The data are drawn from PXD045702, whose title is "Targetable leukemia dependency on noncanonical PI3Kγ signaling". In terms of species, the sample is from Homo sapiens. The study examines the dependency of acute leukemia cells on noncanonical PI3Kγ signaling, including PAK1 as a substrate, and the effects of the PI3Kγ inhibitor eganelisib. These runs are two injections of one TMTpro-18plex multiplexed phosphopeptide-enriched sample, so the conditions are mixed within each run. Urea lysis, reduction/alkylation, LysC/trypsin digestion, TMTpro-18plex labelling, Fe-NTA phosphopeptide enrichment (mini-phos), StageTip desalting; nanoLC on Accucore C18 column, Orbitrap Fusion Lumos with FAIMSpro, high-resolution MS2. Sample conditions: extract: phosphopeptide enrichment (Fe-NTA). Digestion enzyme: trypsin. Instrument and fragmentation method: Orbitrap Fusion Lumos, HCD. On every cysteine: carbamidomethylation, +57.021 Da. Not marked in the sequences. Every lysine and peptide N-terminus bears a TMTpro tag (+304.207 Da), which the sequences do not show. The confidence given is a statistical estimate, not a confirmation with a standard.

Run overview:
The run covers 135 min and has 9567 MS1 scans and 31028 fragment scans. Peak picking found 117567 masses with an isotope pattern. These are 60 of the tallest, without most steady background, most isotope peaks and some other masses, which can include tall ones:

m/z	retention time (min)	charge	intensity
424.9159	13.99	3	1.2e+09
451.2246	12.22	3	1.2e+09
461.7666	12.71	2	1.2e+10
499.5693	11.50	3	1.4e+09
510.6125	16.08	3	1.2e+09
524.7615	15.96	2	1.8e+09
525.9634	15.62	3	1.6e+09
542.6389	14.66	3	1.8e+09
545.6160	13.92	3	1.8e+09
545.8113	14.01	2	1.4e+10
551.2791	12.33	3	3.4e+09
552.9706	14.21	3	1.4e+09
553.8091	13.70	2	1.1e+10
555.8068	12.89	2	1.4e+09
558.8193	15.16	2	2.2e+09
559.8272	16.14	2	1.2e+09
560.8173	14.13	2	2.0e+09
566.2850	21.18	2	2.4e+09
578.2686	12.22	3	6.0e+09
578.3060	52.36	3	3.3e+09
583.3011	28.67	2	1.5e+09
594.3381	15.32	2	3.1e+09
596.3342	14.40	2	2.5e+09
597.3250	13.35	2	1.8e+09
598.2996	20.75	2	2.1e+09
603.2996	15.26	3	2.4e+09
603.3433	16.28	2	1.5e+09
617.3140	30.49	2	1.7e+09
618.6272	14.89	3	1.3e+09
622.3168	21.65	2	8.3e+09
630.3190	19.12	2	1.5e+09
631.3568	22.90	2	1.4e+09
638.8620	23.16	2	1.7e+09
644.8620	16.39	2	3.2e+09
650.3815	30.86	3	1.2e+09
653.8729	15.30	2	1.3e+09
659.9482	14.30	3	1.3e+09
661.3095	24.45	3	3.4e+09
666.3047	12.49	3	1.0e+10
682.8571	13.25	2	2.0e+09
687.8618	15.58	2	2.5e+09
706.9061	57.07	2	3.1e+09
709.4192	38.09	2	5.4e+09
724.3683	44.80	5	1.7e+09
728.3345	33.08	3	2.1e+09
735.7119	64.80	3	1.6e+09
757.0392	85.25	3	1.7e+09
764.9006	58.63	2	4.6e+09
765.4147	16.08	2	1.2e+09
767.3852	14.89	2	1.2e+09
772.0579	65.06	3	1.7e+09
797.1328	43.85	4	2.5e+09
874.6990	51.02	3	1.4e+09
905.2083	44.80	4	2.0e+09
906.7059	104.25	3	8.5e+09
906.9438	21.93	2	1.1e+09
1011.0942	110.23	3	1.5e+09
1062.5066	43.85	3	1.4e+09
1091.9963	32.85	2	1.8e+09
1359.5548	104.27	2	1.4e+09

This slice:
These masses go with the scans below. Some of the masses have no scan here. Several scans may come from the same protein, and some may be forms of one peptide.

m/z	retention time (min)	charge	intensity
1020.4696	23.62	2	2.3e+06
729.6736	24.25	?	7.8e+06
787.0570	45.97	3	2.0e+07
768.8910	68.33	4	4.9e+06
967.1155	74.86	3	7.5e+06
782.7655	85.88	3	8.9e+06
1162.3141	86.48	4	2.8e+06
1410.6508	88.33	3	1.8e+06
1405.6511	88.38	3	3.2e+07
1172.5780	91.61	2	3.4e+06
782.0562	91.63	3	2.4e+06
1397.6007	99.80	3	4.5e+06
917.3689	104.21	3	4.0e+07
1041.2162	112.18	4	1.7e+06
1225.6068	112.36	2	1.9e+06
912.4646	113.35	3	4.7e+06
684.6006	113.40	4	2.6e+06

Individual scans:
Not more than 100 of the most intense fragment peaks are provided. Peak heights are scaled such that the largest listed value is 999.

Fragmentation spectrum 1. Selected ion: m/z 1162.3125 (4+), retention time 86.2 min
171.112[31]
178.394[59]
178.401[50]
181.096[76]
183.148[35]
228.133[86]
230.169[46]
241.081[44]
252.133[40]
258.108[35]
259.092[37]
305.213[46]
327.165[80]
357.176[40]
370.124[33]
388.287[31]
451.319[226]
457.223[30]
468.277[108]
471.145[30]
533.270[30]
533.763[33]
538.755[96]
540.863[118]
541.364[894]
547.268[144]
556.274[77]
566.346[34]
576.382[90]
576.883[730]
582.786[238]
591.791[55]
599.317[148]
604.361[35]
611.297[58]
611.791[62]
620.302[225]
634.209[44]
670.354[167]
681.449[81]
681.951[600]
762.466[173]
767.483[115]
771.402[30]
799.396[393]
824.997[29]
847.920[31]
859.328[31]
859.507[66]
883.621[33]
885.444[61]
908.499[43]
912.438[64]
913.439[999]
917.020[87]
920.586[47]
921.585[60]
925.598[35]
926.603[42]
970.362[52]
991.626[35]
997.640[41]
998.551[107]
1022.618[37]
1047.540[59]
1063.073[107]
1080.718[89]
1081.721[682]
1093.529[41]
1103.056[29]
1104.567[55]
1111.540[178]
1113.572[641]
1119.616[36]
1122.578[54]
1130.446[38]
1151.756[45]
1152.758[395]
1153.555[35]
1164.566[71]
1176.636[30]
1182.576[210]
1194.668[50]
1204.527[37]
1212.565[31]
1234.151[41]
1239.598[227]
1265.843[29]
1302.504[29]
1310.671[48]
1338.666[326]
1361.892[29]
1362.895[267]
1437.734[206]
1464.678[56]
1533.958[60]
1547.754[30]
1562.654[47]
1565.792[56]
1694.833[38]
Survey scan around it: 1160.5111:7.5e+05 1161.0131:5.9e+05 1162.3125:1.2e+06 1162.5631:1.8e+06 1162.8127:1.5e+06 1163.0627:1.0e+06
Likeliest peptide: YMAENPTAGVVQEEEEDNLEYDS(ph)DGNPIAPTKK
Chance of being right: 99%
Competing matches: none
Protein: ATP-dependent RNA helicase DDX42 (DDX42, Q86XP3)
Peak assignments: 913.439: b5, 541.364: y4^2, 576.883: y5^2, 1081.721: y4, 681.951: y7^2, 1152.758: y5, 799.396: b4, 1338.666: b10, 1362.895: y7, 1239.598: b9, 451.319: y1, 1182.576: b8, 1437.734: b11, 1111.540: b7, 670.354: b3, 599.317: b2, 767.483: y9^2, 468.277: b1, 1063.073: y14-H3PO4^2, 998.551: y13-H3PO4^2, 917.020: y12-H3PO4^2, 228.133: internal VQ, 327.165: internal PTAG, 1164.566: b8-H2O, 859.507: y11-H3PO4^2, 885.444: a5, 1533.958: y9, 1047.540: y13^2, 1565.792: b12, 1310.671: a10, 305.213: intact tag, 241.081: internal EE-H2O, 908.499: y11^2, 1093.529: b7-H2O, 1234.151: y17-H3PO4^2, 357.176: internal VQE, 1694.833: b13, 259.092: internal EE, 1119.616: y15-H3PO4^2, 258.108: internal QE, 883.621: y2, 1176.636: y16-H3PO4^2, 771.402: a4, 824.997: y10^2, 1103.056: y14-H2O^2, 1265.843: y6

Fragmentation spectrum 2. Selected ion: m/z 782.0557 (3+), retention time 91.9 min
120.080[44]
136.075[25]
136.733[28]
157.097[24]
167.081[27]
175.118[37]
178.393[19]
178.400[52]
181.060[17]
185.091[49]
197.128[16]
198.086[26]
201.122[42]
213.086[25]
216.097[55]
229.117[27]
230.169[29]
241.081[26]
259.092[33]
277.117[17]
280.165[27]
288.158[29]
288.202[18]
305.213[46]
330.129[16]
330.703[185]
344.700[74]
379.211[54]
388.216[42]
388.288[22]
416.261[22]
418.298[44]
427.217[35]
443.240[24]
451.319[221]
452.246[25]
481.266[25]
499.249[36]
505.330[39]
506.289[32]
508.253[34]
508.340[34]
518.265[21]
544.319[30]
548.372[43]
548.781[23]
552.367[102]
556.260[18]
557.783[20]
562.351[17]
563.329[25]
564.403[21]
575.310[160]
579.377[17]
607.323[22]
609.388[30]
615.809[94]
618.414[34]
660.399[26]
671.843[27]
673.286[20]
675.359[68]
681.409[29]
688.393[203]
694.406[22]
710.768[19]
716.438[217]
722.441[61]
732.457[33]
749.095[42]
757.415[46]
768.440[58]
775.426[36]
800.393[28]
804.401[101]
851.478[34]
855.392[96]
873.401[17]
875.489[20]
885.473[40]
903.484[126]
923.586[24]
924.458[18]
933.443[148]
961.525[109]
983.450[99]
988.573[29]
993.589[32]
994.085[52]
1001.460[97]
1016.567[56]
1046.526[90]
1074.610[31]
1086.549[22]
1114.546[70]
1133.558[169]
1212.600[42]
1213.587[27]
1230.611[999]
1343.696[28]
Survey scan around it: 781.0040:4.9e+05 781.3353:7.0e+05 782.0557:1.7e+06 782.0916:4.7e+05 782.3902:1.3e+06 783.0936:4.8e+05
Likeliest peptide: SNS(ph)ISQIPSLEEMQQLR
Chance of being right: 95%
Competing matches: S(ph)NSISQIPSLEEMQQLR, 5%
The doubt is over which residue is modified.
Protein: TGF-beta-activated kinase 1 and MAP3K7-binding protein 2 (TAB2, Q9NYJ8)
Peak assignments, taking the likeliest candidate: 1230.611: y10, 688.393: b4-H3PO4, 1133.558: y9, 575.310: b3-H3PO4, 933.443: y7, 903.484: b6-H3PO4, 804.401: y6, 983.450: b6-H2O, 1001.460: b6, 855.392: b5-H2O, 615.809: y10^2, 1046.526: y8, 1114.546: b7, 675.359: y5, 1016.567: b7-H3PO4, 216.097: internal SQ, 185.091: internal PS, 305.213: intact tag, 1212.600: y10-H2O, 201.122: internal IS, 175.118: y1, 775.426: b5-H3PO4, 427.217: internal PSLE, 259.092: internal EE, 506.289: b2, 544.319: y4, 1343.696: y11, 167.081: internal PS-H2O, 1213.587: y10-NH3, 198.086: internal SQ-H2O, 241.081: internal EE-H2O, 157.097: internal PS-CO, 416.261: y3, 1086.549: a7, 673.286: b3, 288.202: y2, 556.260: internal PSLEE, 873.401: b5

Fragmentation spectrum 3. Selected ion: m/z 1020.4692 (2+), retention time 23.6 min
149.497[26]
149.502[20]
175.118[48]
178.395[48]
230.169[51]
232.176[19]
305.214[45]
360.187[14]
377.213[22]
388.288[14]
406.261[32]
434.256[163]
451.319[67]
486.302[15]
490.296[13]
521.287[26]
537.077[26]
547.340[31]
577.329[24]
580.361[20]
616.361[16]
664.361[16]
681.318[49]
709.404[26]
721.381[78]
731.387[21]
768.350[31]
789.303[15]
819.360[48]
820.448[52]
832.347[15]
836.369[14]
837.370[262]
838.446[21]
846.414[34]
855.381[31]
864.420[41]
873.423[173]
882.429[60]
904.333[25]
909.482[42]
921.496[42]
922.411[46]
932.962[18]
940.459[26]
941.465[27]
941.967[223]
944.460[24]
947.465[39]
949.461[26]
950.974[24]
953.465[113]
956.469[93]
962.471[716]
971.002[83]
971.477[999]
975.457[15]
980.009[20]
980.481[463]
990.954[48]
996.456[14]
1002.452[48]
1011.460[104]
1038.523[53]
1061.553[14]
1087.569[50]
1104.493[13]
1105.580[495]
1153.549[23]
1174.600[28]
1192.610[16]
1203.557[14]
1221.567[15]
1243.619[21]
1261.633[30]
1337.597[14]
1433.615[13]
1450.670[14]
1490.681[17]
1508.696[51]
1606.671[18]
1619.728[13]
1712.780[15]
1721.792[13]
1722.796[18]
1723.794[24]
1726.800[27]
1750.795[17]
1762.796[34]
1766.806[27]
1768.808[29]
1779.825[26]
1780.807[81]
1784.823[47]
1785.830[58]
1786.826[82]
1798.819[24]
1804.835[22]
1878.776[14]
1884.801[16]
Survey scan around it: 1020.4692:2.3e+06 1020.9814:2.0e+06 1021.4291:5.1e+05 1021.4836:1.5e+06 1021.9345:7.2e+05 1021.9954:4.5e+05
Likeliest peptide: ESCSS(ph)PSTVGSSLTTR
Chance of being right: 90%
Competing matches: none
Protein: BRCA2-interacting transcriptional repressor EMSY (EMSY, Q7Z589)
Peak assignments: 971.477: precursor-H3PO4^2, 1105.580: y11, 837.370: b5-H3PO4, 434.256: b1, 1011.460: precursor-H2O^2, 721.381: y7, 820.448: y8, 1508.696: y15-H3PO4, 1087.569: y11-H2O, 681.318: b3, 175.118: y1, 305.214: intact tag, 921.496: y9, 406.261: a1, 768.350: b4, 1261.633: y13-H3PO4, 1174.600: y12-H3PO4, 521.287: b2, 577.329: y5, 377.213: y3, 1606.671: y15, 664.361: y6, 1221.567: b9-H3PO4, 360.187: y3-NH3, 490.296: y4

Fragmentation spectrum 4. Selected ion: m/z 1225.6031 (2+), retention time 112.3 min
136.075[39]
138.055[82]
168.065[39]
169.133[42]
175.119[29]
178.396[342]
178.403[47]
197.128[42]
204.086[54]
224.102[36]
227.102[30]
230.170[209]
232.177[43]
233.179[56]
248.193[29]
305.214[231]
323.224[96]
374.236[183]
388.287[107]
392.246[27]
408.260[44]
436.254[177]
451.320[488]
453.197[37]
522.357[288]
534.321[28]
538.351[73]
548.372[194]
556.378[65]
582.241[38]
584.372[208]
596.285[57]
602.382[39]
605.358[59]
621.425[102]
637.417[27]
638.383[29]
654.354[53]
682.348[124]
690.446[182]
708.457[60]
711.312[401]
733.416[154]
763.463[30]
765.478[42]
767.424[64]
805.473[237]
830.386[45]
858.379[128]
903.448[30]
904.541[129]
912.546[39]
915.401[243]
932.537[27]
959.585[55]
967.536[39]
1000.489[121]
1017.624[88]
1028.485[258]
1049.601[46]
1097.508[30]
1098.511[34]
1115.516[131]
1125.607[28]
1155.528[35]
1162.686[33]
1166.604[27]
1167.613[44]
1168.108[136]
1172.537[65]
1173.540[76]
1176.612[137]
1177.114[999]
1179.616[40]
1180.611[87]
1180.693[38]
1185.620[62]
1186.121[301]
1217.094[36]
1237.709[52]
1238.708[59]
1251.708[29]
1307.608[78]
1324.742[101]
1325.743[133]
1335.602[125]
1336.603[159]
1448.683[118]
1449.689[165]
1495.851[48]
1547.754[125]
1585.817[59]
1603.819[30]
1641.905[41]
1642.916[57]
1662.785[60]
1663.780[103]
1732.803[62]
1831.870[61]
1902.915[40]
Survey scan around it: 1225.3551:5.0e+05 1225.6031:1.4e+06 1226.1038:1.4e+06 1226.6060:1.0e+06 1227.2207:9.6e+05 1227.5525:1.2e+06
Likeliest peptide: MCDFGISGYLVDS(ph)VAK
Chance of being right: 99%
Competing matches: none
Protein: Dual specificity mitogen-activated protein kinase kinase 6 (MAP2K6, P52564) (or a close relative)
Peak assignments: 451.320: y1, 711.312: b3, 522.357: y2, 1028.485: b6, 915.401: b5, 805.473: y5-H3PO4, 305.214: intact tag, 690.446: y4-H3PO4, 436.254: b1, 1449.689: b10 M+1, 1336.603: b9 M+1, 1176.612: precursor-H3PO4^2, 1325.743: y10-H3PO4 M+1, 1115.516: b7, 904.541: y6-H3PO4, 858.379: b4, 1335.602: b9, 1547.754: b11, 1000.489: a6, 1448.683: b10, 1663.780: b12 M+1, 621.425: y3, 1324.742: y10-H3PO4, 1017.624: y7-H3PO4, 1307.608: a9, 1173.540: b8 M+1, 1172.537: b8, 1662.785: b12, 1238.708: y9-H3PO4 M+1, 1642.916: y13-H3PO4 M+1, 596.285: b2, 1237.709: y9-H3PO4, 830.386: a4, 408.260: a1, 1641.905: y13-H3PO4, 136.075: Y immonium, 1180.693: y8-H3PO4, 1217.094: precursor-NH3^2, 1098.511: b7-H2O M+1, 903.448: y5, 1097.508: b7-H2O

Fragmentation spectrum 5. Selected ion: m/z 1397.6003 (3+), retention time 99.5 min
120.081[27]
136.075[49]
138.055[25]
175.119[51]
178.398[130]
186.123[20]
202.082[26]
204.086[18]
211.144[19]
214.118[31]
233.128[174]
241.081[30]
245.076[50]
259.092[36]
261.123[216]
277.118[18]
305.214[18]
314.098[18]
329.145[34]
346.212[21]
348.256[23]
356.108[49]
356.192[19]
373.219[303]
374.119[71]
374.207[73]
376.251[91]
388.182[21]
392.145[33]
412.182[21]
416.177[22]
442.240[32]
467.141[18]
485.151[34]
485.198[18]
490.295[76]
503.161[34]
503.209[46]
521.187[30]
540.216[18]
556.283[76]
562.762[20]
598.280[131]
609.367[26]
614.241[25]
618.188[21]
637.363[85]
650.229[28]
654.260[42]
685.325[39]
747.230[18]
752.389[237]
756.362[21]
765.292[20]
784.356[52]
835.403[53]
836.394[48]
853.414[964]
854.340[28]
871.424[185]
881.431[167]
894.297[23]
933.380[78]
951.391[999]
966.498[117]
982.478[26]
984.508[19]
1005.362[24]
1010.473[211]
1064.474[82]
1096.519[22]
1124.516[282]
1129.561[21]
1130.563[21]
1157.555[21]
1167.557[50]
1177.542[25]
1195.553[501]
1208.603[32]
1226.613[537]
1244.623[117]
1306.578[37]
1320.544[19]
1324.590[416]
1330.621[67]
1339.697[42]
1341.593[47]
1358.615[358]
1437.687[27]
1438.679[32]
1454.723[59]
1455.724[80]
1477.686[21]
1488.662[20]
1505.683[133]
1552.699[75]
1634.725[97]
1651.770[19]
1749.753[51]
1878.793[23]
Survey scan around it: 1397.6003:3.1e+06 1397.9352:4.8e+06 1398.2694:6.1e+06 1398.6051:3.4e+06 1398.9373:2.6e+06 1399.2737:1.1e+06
Likeliest peptide: ANFDEENAYFEDEEEDSSNVDLPYIPAENS(ph)PTR
Chance of being right: 99%
Competing matches: none
Protein: ATP-dependent RNA helicase DDX42 (DDX42, Q86XP3)
Peak assignments: 951.391: y8, 853.414: y8-H3PO4, 1226.613: y11-H3PO4, 1195.553: b8, 1324.590: y11, 1358.615: b9, 373.219: y3, 1124.516: b7, 752.389: b4, 261.123: internal PY, 1010.473: b6, 233.128: internal PY-CO, 881.431: b5, 1505.683: b10, 966.498: y9-H3PO4, 1634.725: b11, 376.251: b1, 637.363: b3, 1064.474: y9, 1455.724: y13-H3PO4 M+1, 933.380: y8-H2O, 490.295: b2, 556.283: y5-H3PO4, 1552.699: y13, 374.207: internal LPY, 374.119: internal DEE, 1330.621: a9, 1454.723: y13-H3PO4, 1749.753: b12, 175.119: y1, 1167.557: a8, 245.076: internal DE, 136.075: Y immonium, 356.108: internal DEE-H2O, 1341.593: b9-NH3, 654.260: y5, 1339.697: y12-H3PO4, 685.325: y6-H3PO4, 1306.578: y11-H2O, 259.092: internal EE, 329.145: internal NVD, 503.161: internal EDEE, 392.145: internal FDE, 1438.679: y12 M+1, 442.240: y4-H3PO4, 214.118: internal NV, 521.187: internal FDEE, 241.081: internal EE-H2O, 854.340: y7, 1437.687: y12, 120.081: F immonium, 982.478: a6, 609.367: a3, 202.082: internal SN, 1177.542: b8-H2O, 1878.793: b13, 348.256: a1, 1096.519: a7, 416.177: internal SNVD, 756.362: y7-H3PO4, 1477.686: a10, 388.182: internal SSNV, 1130.563: y10-H3PO4 M+1, 1129.561: y10-H3PO4, 412.182: internal PAEN, 1488.662: b10-NH3, 186.123: internal NV-CO, 765.292: y6-H2O, 356.192: y3-NH3, 211.144: internal LP, 1651.770: y14, 277.118: internal FE, 540.216: y4, 305.214: intact tag

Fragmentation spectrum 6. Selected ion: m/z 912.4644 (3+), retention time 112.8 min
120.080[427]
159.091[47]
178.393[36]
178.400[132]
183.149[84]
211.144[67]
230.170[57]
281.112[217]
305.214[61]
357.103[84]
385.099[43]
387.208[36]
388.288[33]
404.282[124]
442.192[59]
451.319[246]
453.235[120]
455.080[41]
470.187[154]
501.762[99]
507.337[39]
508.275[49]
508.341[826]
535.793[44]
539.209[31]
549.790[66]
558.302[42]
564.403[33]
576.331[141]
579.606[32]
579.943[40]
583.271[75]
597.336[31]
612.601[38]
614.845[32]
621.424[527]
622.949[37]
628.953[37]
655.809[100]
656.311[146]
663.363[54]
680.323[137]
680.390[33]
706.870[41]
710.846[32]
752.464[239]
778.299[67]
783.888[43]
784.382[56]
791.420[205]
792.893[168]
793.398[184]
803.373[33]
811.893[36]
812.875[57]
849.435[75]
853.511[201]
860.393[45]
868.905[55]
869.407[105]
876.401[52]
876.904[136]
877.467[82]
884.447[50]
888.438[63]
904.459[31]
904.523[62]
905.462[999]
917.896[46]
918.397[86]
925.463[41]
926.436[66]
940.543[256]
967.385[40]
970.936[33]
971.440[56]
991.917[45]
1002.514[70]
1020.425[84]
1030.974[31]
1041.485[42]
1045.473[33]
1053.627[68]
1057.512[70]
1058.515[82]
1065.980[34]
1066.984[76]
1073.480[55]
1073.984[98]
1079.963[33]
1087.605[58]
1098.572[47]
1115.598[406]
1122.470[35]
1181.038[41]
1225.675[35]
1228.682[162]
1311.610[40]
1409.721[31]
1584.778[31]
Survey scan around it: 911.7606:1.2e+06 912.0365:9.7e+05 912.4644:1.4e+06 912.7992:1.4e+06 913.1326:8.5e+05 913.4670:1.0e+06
Likeliest peptide: VGDSQNPLLS(ph)DGDLSTMIGK
Chance of being right: 99%
Competing matches: none
Protein: Transcription initiation factor IIB (GTF2B, Q00403)
Peak assignments: 905.462: b6, 508.341: y2, 621.424: y3, 1115.598: b8, 940.543: y6, 451.319: y1, 752.464: y4, 791.420: b5, 853.511: y5, 1228.682: b9, 576.331: b3, 404.282: b1, 183.149: internal PL-CO, 877.467: a6, 1002.514: b7, 1053.627: y7, 211.144: internal PL, 888.438: b6-NH3, 305.214: intact tag, 1087.605: a8, 663.363: b4, 1098.572: b8-NH3, 455.080: internal S(ph)DGD, 1225.675: y9, 1409.721: y11-H3PO4, 1584.778: b13-H3PO4

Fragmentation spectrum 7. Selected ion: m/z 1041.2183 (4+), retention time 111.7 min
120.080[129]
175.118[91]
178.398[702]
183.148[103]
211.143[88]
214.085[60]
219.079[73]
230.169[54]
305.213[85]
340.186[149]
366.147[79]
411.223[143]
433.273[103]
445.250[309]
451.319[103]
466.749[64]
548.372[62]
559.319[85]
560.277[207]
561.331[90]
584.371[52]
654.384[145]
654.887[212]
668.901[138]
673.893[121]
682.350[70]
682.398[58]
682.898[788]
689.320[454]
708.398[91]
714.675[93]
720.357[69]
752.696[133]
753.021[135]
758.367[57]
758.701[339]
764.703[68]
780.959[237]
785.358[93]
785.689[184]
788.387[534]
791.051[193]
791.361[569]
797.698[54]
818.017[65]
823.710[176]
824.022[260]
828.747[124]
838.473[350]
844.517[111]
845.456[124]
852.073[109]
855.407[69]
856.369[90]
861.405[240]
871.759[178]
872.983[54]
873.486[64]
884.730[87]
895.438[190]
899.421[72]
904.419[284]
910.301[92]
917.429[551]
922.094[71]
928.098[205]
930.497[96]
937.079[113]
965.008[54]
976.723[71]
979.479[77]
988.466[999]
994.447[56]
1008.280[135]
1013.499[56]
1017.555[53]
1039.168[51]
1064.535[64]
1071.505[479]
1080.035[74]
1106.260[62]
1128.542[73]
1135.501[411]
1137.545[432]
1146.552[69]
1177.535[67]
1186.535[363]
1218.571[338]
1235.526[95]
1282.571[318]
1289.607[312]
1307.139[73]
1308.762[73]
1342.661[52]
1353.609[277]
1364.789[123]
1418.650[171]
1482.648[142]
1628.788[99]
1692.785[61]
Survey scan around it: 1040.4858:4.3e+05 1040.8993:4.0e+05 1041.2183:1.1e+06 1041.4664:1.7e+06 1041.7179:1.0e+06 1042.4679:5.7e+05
Likeliest peptide: QQFHSKPVDS(ph)DS(ph)DDDPLEAFM(ox)AEVEDQAAR
Chance of being right: 90%
Competing matches: none
Protein: ATP-dependent RNA helicase DDX42 (DDX42, Q86XP3)
Peak assignments: 988.466: y9, 682.898: b6^2, 917.429: y8, 788.387: y7, 1071.505: b13-H3PO4^2, 689.320: y6, 1135.501: y10, 1186.535: b15-H3PO4^2, 838.473: b9^2, 1218.571: y11-CH4SO, 1282.571: y11, 1289.607: y12-CH4SO, 445.250: y4, 1353.609: y12, 824.022: b15^3, 780.959: b8^2, 560.277: y5, 1418.650: y13-CH4SO, 340.186: internal PLE, 411.223: internal PLEA, 1482.648: y13, 120.080: F immonium, 845.456: b4, 1364.789: b6, 673.893: b6-H2O^2, 937.079: b18^3, 183.148: internal PL-CO, 433.273: b1, 1628.788: y15-CH4SO, 930.497: b11-H3PO4^2, 1235.526: b15^2, 708.398: b3, 175.118: y1, 856.369: b16^3, 561.331: b2, 211.143: internal PL, 305.213: intact tag, 559.319: b9^3, 366.147: internal AFM(ox), 979.479: b11^2, 219.079: internal M(ox)A, 899.421: y8-H2O, 466.749: b5^2, 873.486: b10-H3PO4^2 M+1, 1692.785: y15, 872.983: b10-H3PO4^2

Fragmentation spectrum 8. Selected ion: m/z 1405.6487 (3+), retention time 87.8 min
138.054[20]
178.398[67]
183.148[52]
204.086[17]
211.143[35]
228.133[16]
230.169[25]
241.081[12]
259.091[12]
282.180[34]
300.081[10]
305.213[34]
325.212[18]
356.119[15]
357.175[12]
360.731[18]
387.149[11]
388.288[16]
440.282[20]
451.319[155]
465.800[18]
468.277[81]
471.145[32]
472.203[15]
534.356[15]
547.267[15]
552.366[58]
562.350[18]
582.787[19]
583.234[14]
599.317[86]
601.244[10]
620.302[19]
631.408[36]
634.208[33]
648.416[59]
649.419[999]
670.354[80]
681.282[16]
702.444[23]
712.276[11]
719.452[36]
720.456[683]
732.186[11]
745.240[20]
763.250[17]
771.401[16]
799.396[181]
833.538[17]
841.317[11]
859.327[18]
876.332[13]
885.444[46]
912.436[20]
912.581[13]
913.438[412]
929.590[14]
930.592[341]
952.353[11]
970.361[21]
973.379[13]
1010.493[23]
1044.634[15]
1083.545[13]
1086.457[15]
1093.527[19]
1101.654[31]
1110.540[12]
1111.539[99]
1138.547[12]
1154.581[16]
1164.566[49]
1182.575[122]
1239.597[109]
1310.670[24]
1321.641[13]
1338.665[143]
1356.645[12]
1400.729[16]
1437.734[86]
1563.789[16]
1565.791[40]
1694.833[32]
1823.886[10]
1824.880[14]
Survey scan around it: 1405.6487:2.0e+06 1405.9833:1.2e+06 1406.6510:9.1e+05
Likeliest peptide: YMAENPTAGVVQEEEEDNLEYDS(ph)DGNPIAPTK with an M+1 precursor
Chance of being right: 95%
Competing matches: none
Protein: ATP-dependent RNA helicase DDX42 (DDX42, Q86XP3)
Peak assignments: 649.419: y3, 720.456: y4, 913.438: b5, 930.592: y6, 799.396: b4, 451.319: y1, 1338.665: b10, 1182.575: b8, 1239.597: b9, 1111.539: b7, 1437.734: b11, 599.317: b2, 468.277: b1, 670.354: b3, 552.366: y2, 183.148: internal PI-CO, 1164.566: b8-H2O, 885.444: a5, 1565.791: b12, 631.408: y3-H2O, 211.143: internal PI, 305.213: intact tag, 282.180: internal PIA, 1694.833: b13, 1101.654: y8, 1310.670: a10, 702.444: y4-H2O, 1010.493: b6, 440.282: a1, 1093.527: b7-H2O, 360.731: y4^2, 465.800: y6^2, 325.212: y3^2, 833.538: y5, 1563.789: y12-H3PO4, 1154.581: a8, 228.133: internal VQ, 1400.729: y11-H3PO4, 771.401: a4, 534.356: y2-H2O, 1044.634: y7, 472.203: internal EDNL, 1824.880: b14 M+1, 1321.641: b10-NH3, 1083.545: a7, 912.581: y6-H2O, 241.081: internal EE-H2O, 357.175: internal VQE, 259.091: internal EE, 387.149: internal QEE, 1823.886: b14

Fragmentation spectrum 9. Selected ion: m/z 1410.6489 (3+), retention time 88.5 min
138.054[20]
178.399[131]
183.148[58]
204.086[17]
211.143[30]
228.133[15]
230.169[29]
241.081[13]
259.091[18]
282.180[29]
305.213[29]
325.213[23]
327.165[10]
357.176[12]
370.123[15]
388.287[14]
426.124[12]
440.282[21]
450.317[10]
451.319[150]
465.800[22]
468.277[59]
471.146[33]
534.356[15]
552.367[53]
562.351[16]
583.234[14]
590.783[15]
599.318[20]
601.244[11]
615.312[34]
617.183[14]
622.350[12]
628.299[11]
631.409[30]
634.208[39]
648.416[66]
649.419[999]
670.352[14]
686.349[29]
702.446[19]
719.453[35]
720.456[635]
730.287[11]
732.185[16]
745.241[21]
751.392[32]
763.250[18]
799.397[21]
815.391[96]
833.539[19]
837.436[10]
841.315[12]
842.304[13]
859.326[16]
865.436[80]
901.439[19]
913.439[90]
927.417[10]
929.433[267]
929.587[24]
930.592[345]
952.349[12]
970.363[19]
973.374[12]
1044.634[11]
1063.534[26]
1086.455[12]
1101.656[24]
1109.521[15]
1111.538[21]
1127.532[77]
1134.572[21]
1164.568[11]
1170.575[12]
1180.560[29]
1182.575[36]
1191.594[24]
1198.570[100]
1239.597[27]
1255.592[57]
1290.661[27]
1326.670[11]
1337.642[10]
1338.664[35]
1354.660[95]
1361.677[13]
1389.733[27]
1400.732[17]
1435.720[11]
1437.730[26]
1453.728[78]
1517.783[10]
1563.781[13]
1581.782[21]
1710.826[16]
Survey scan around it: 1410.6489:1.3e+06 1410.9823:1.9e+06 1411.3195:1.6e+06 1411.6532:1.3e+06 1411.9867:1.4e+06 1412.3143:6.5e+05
Likeliest peptide: YM(ox)AENPTAGVVQEEEEDNLEYDS(ph)DGNPIAPTK
Chance of being right: 98%
Competing matches: none
Protein: ATP-dependent RNA helicase DDX42 (DDX42, Q86XP3)
Peak assignments: 649.419: y3, 720.456: y4, 930.592: y6, 929.433: b5, 451.319: y1, 1198.570: b8, 815.391: b4, 1354.660: b10, 865.436: b5-CH4SO, 1453.728: b11, 1127.532: b7, 468.277: b1, 183.148: internal PI-CO, 1255.592: b9, 552.367: y2, 615.312: b2, 751.392: b4-CH4SO, 631.409: y3-H2O, 211.143: internal PI, 686.349: b3, 305.213: intact tag, 1180.560: b8-H2O, 282.180: internal PIA, 1290.661: b10-CH4SO, 1389.733: b11-CH4SO, 1063.534: b7-CH4SO, 1101.656: y8, 1191.594: b9-CH4SO, 325.213: y3^2, 465.800: y6^2, 1134.572: b8-CH4SO, 1581.782: b12, 440.282: a1, 833.539: y5, 702.446: y4-H2O, 901.439: a5, 259.091: internal EE, 1400.732: y11-H3PO4, 1710.826: b13, 1109.521: b7-H2O, 228.133: internal VQ, 534.356: y2-H2O, 1563.781: b12-H2O, 241.081: internal EE-H2O, 1170.575: a8, 622.350: b3-CH4SO, 357.176: internal VQE, 1044.634: y7, 1326.670: a10, 1435.720: b11-H2O, 1517.783: b12-CH4SO, 1337.642: b10-NH3, 327.165: internal PTAG

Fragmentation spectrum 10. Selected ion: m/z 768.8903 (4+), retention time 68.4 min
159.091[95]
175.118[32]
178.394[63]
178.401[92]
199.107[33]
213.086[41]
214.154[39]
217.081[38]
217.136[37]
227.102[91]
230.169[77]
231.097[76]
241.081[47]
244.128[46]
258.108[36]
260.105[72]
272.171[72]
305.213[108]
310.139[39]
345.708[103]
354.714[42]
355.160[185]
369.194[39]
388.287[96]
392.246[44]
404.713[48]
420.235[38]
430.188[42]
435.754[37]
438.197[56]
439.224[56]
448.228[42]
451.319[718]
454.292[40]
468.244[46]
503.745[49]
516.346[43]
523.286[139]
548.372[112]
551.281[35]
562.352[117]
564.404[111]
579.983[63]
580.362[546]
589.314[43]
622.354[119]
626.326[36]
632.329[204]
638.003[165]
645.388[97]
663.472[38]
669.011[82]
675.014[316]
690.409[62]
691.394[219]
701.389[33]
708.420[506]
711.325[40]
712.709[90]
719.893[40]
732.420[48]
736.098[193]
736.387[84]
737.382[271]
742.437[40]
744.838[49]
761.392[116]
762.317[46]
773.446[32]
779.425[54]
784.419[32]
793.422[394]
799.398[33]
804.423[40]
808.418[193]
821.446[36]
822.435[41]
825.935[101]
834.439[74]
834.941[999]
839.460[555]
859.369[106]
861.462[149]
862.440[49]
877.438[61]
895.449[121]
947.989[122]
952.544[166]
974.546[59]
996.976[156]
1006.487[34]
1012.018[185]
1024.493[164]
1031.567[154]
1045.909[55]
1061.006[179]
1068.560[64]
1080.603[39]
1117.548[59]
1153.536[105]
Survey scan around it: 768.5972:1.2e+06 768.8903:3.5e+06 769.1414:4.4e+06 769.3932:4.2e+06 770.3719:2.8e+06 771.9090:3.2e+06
Likeliest peptide: SMVDASEEKT(ph)PEQIMQEK
Chance of being right: 99%
Competing matches: none
Protein: Centromere protein H (CENPH, Q9H3R5)
Peak assignments: 834.941: b10-H3PO4^2, 451.319: y1, 839.460: y4, 580.362: y2, 708.420: y3, 793.422: b9^2, 737.382: b4, 691.394: y3-NH3, 808.418: b5, 355.160: internal PEQ, 1012.018: b13-H3PO4^2, 1061.006: b13^2, 952.544: y5, 1024.493: b7, 996.976: b12^2, 523.286: b2, 947.989: b12-H3PO4^2, 895.449: b6, 622.354: b3, 562.352: y2-H2O, 305.213: intact tag, 1153.536: b8, 345.708: y3-H2O^2, 227.102: internal PE, 260.105: internal MQ, 1068.560: b14-H3PO4^2, 690.409: y3-H2O, 877.438: b6-H2O, 1117.548: b14^2, 468.244: internal PEQI, 392.246: b1, 354.714: y3^2, 822.435: y4-NH3, 1080.603: y6, 420.235: y4^2, 217.081: internal SE, 821.446: y4-H2O, 258.108: internal EQ, 1006.487: b7-H2O, 199.107: internal PE-CO, 784.419: b9-H2O^2

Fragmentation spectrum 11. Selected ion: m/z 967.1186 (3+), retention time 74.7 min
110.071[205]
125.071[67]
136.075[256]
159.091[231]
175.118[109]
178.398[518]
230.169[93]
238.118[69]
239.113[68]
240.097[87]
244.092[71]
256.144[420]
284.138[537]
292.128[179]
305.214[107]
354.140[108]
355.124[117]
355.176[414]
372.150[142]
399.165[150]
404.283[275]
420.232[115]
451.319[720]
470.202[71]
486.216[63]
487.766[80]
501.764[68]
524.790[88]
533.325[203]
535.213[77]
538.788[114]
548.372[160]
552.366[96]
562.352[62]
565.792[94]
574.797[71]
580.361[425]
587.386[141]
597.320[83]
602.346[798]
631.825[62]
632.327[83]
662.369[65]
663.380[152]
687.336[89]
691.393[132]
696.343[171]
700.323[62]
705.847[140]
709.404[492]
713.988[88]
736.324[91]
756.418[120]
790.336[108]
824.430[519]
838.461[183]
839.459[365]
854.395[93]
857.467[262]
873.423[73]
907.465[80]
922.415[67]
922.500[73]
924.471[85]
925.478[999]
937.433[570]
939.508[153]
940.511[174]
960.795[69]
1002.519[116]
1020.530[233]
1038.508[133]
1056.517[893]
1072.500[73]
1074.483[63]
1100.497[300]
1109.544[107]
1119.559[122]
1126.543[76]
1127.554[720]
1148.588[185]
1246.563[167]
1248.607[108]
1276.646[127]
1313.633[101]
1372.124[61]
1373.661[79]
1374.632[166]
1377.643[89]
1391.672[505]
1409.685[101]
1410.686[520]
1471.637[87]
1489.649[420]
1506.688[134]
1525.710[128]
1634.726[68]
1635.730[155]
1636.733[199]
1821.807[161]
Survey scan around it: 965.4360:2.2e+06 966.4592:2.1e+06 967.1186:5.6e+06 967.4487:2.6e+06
Likeliest peptide: VES(ph)PGTYQQDPWAMTDEEK
Chance of being right: 99%
Competing matches: none
Protein: AH receptor-interacting protein (AIP, O00170)
Peak assignments: 925.478: y5, 1056.517: y6, 602.346: b3-H3PO4, 451.319: y1, 1127.554: y7, 937.433: b6-H2O, 284.138: internal PW, 1410.686: y9, 824.430: y4, 1391.672: b10-H3PO4, 709.404: y3, 580.361: y2, 256.144: internal PW-CO, 1489.649: b10, 355.176: internal PWA, 404.283: b1, 857.467: b6-H3PO4, 136.075: Y immonium, 1020.530: b7-H3PO4, 159.091: W immonium, 533.325: b2, 1636.733: y11-NH3, 1148.588: b8-H3PO4, 292.128: internal YQ, 1246.563: b8, 1374.632: b9, 399.165: internal DPW, 372.150: internal QQD, 705.847: y9^2, 1038.508: y6-H2O, 691.393: y3-H2O, 1525.710: y10, 1276.646: b9-H3PO4, 756.418: b5-H3PO4, 305.214: intact tag, 1109.544: y7-H2O, 1313.633: y8, 854.395: b5, 1471.637: b10-H2O, 907.465: y5-H2O, 535.213: internal YQQD, 470.202: internal DPWA, 244.092: internal QD, 486.216: internal PWAM, 562.352: y2-H2O, 700.323: b3

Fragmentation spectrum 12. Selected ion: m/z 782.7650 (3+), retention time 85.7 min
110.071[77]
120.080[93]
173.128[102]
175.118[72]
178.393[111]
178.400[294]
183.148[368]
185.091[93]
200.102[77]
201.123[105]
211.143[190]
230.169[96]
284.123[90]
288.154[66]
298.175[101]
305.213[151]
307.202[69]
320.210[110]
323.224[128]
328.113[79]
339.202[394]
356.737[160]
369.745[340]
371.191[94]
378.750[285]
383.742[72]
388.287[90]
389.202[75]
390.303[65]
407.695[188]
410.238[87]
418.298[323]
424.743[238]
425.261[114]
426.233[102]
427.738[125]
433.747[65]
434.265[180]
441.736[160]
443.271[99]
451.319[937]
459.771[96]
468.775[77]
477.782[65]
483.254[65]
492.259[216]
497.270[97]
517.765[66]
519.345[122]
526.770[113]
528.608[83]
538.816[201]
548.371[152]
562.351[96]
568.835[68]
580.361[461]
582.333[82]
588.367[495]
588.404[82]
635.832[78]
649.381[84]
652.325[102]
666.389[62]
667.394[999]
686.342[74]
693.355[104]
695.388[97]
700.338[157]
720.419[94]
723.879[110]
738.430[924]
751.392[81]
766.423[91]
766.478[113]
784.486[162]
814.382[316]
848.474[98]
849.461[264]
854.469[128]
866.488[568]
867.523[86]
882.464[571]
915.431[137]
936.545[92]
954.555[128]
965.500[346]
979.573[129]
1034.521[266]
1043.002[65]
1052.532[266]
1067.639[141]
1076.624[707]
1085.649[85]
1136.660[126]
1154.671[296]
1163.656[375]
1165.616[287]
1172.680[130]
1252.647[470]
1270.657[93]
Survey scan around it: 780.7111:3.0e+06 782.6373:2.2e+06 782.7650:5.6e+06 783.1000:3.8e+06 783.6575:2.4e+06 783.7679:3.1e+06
Likeliest peptide: LTS(ph)PVTSISPIQASEK
Chance of being right: 99%
Competing matches: none
Protein: BRCA2-interacting transcriptional repressor EMSY (EMSY, Q7Z589)
Peak assignments: 667.394: y3, 451.319: y1, 738.430: y4, 1076.624: y7, 882.464: b5, 866.488: y5, 588.367: b3-H3PO4, 1252.647: b9-H2O, 580.361: y2, 339.202: internal PIQ, 1163.656: y8, 183.148: internal PI-CO, 965.500: b6-H2O, 418.298: b1, 1165.616: b8-H2O, 1052.532: b7-H2O, 849.461: y5-NH3, 424.743: y5-H2O^2, 538.816: y7^2, 211.143: internal PI, 784.486: b5-H3PO4, 305.213: intact tag, 1172.680: b9-H3PO4, 979.573: y6, 854.469: a5, 519.345: b2, 201.123: internal VT, 173.128: internal VT-CO, 426.233: internal SPIQ, 298.175: internal PVT, 848.474: y5-H2O, 497.270: internal PIQAS, 562.351: y2-H2O, 720.419: y4-H2O, 185.091: internal SP, 1270.657: b9, 410.238: internal PIQA, 1085.649: b8-H3PO4, 649.381: y3-H2O, 582.333: y8^2, 200.102: internal QA, 389.202: internal TSIS, 686.342: b3, 288.154: internal VTS, 390.303: a1, 433.747: y5^2

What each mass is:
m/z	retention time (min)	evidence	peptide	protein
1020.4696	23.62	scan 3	ESCSS(ph)PSTVGSSLTTR	EMSY
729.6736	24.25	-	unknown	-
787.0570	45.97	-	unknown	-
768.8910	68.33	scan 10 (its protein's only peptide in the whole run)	SMVDASEEKT(ph)PEQIMQEK	CENPH (rests on one peptide)
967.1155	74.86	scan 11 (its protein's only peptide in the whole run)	VES(ph)PGTYQQDPWAMTDEEK	AIP (rests on one peptide)
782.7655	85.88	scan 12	LTS(ph)PVTSISPIQASEK	EMSY
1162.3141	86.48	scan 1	YMAENPTAGVVQEEEEDNLEYDS(ph)DGNPIAPTKK	DDX42
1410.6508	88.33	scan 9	YM(ox)AENPTAGVVQEEEEDNLEYDS(ph)DGNPIAPTK	DDX42
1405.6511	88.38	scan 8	YMAENPTAGVVQEEEEDNLEYDS(ph)DGNPIAPTK with an M+1 precursor	DDX42
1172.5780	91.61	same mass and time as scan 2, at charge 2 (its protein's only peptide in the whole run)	SNS(ph)ISQIPSLEEMQQLR (site uncertain)	TAB2 (rests on one peptide)
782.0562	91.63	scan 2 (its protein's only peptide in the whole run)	SNS(ph)ISQIPSLEEMQQLR (site uncertain)	TAB2 (rests on one peptide)
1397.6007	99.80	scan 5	ANFDEENAYFEDEEEDSSNVDLPYIPAENS(ph)PTR	DDX42
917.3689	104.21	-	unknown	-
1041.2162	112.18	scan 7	QQFHSKPVDS(ph)DS(ph)DDDPLEAFM(ox)AEVEDQAAR	DDX42
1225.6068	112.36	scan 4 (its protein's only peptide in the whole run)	MCDFGISGYLVDS(ph)VAK	MAP2K6 (or a close relative) (rests on one peptide)
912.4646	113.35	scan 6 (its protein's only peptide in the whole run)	VGDSQNPLLS(ph)DGDLSTMIGK	GTF2B (rests on one peptide)
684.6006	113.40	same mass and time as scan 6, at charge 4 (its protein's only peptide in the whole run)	VGDSQNPLLS(ph)DGDLSTMIGK	GTF2B (rests on one peptide)

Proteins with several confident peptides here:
- Scans 1, 5, 7, 8 and 9: 4 peptides of ATP-dependent RNA helicase DDX42 (DDX42, Q86XP3). These scans cover residues 67-129 and 163-195 of its 938 residues.
- Scans 3 and 12: 2 peptides of BRCA2-interacting transcriptional repressor EMSY (EMSY, Q7Z589). These scans cover residues 1128-1143 and 1209-1224 of its 1322 residues.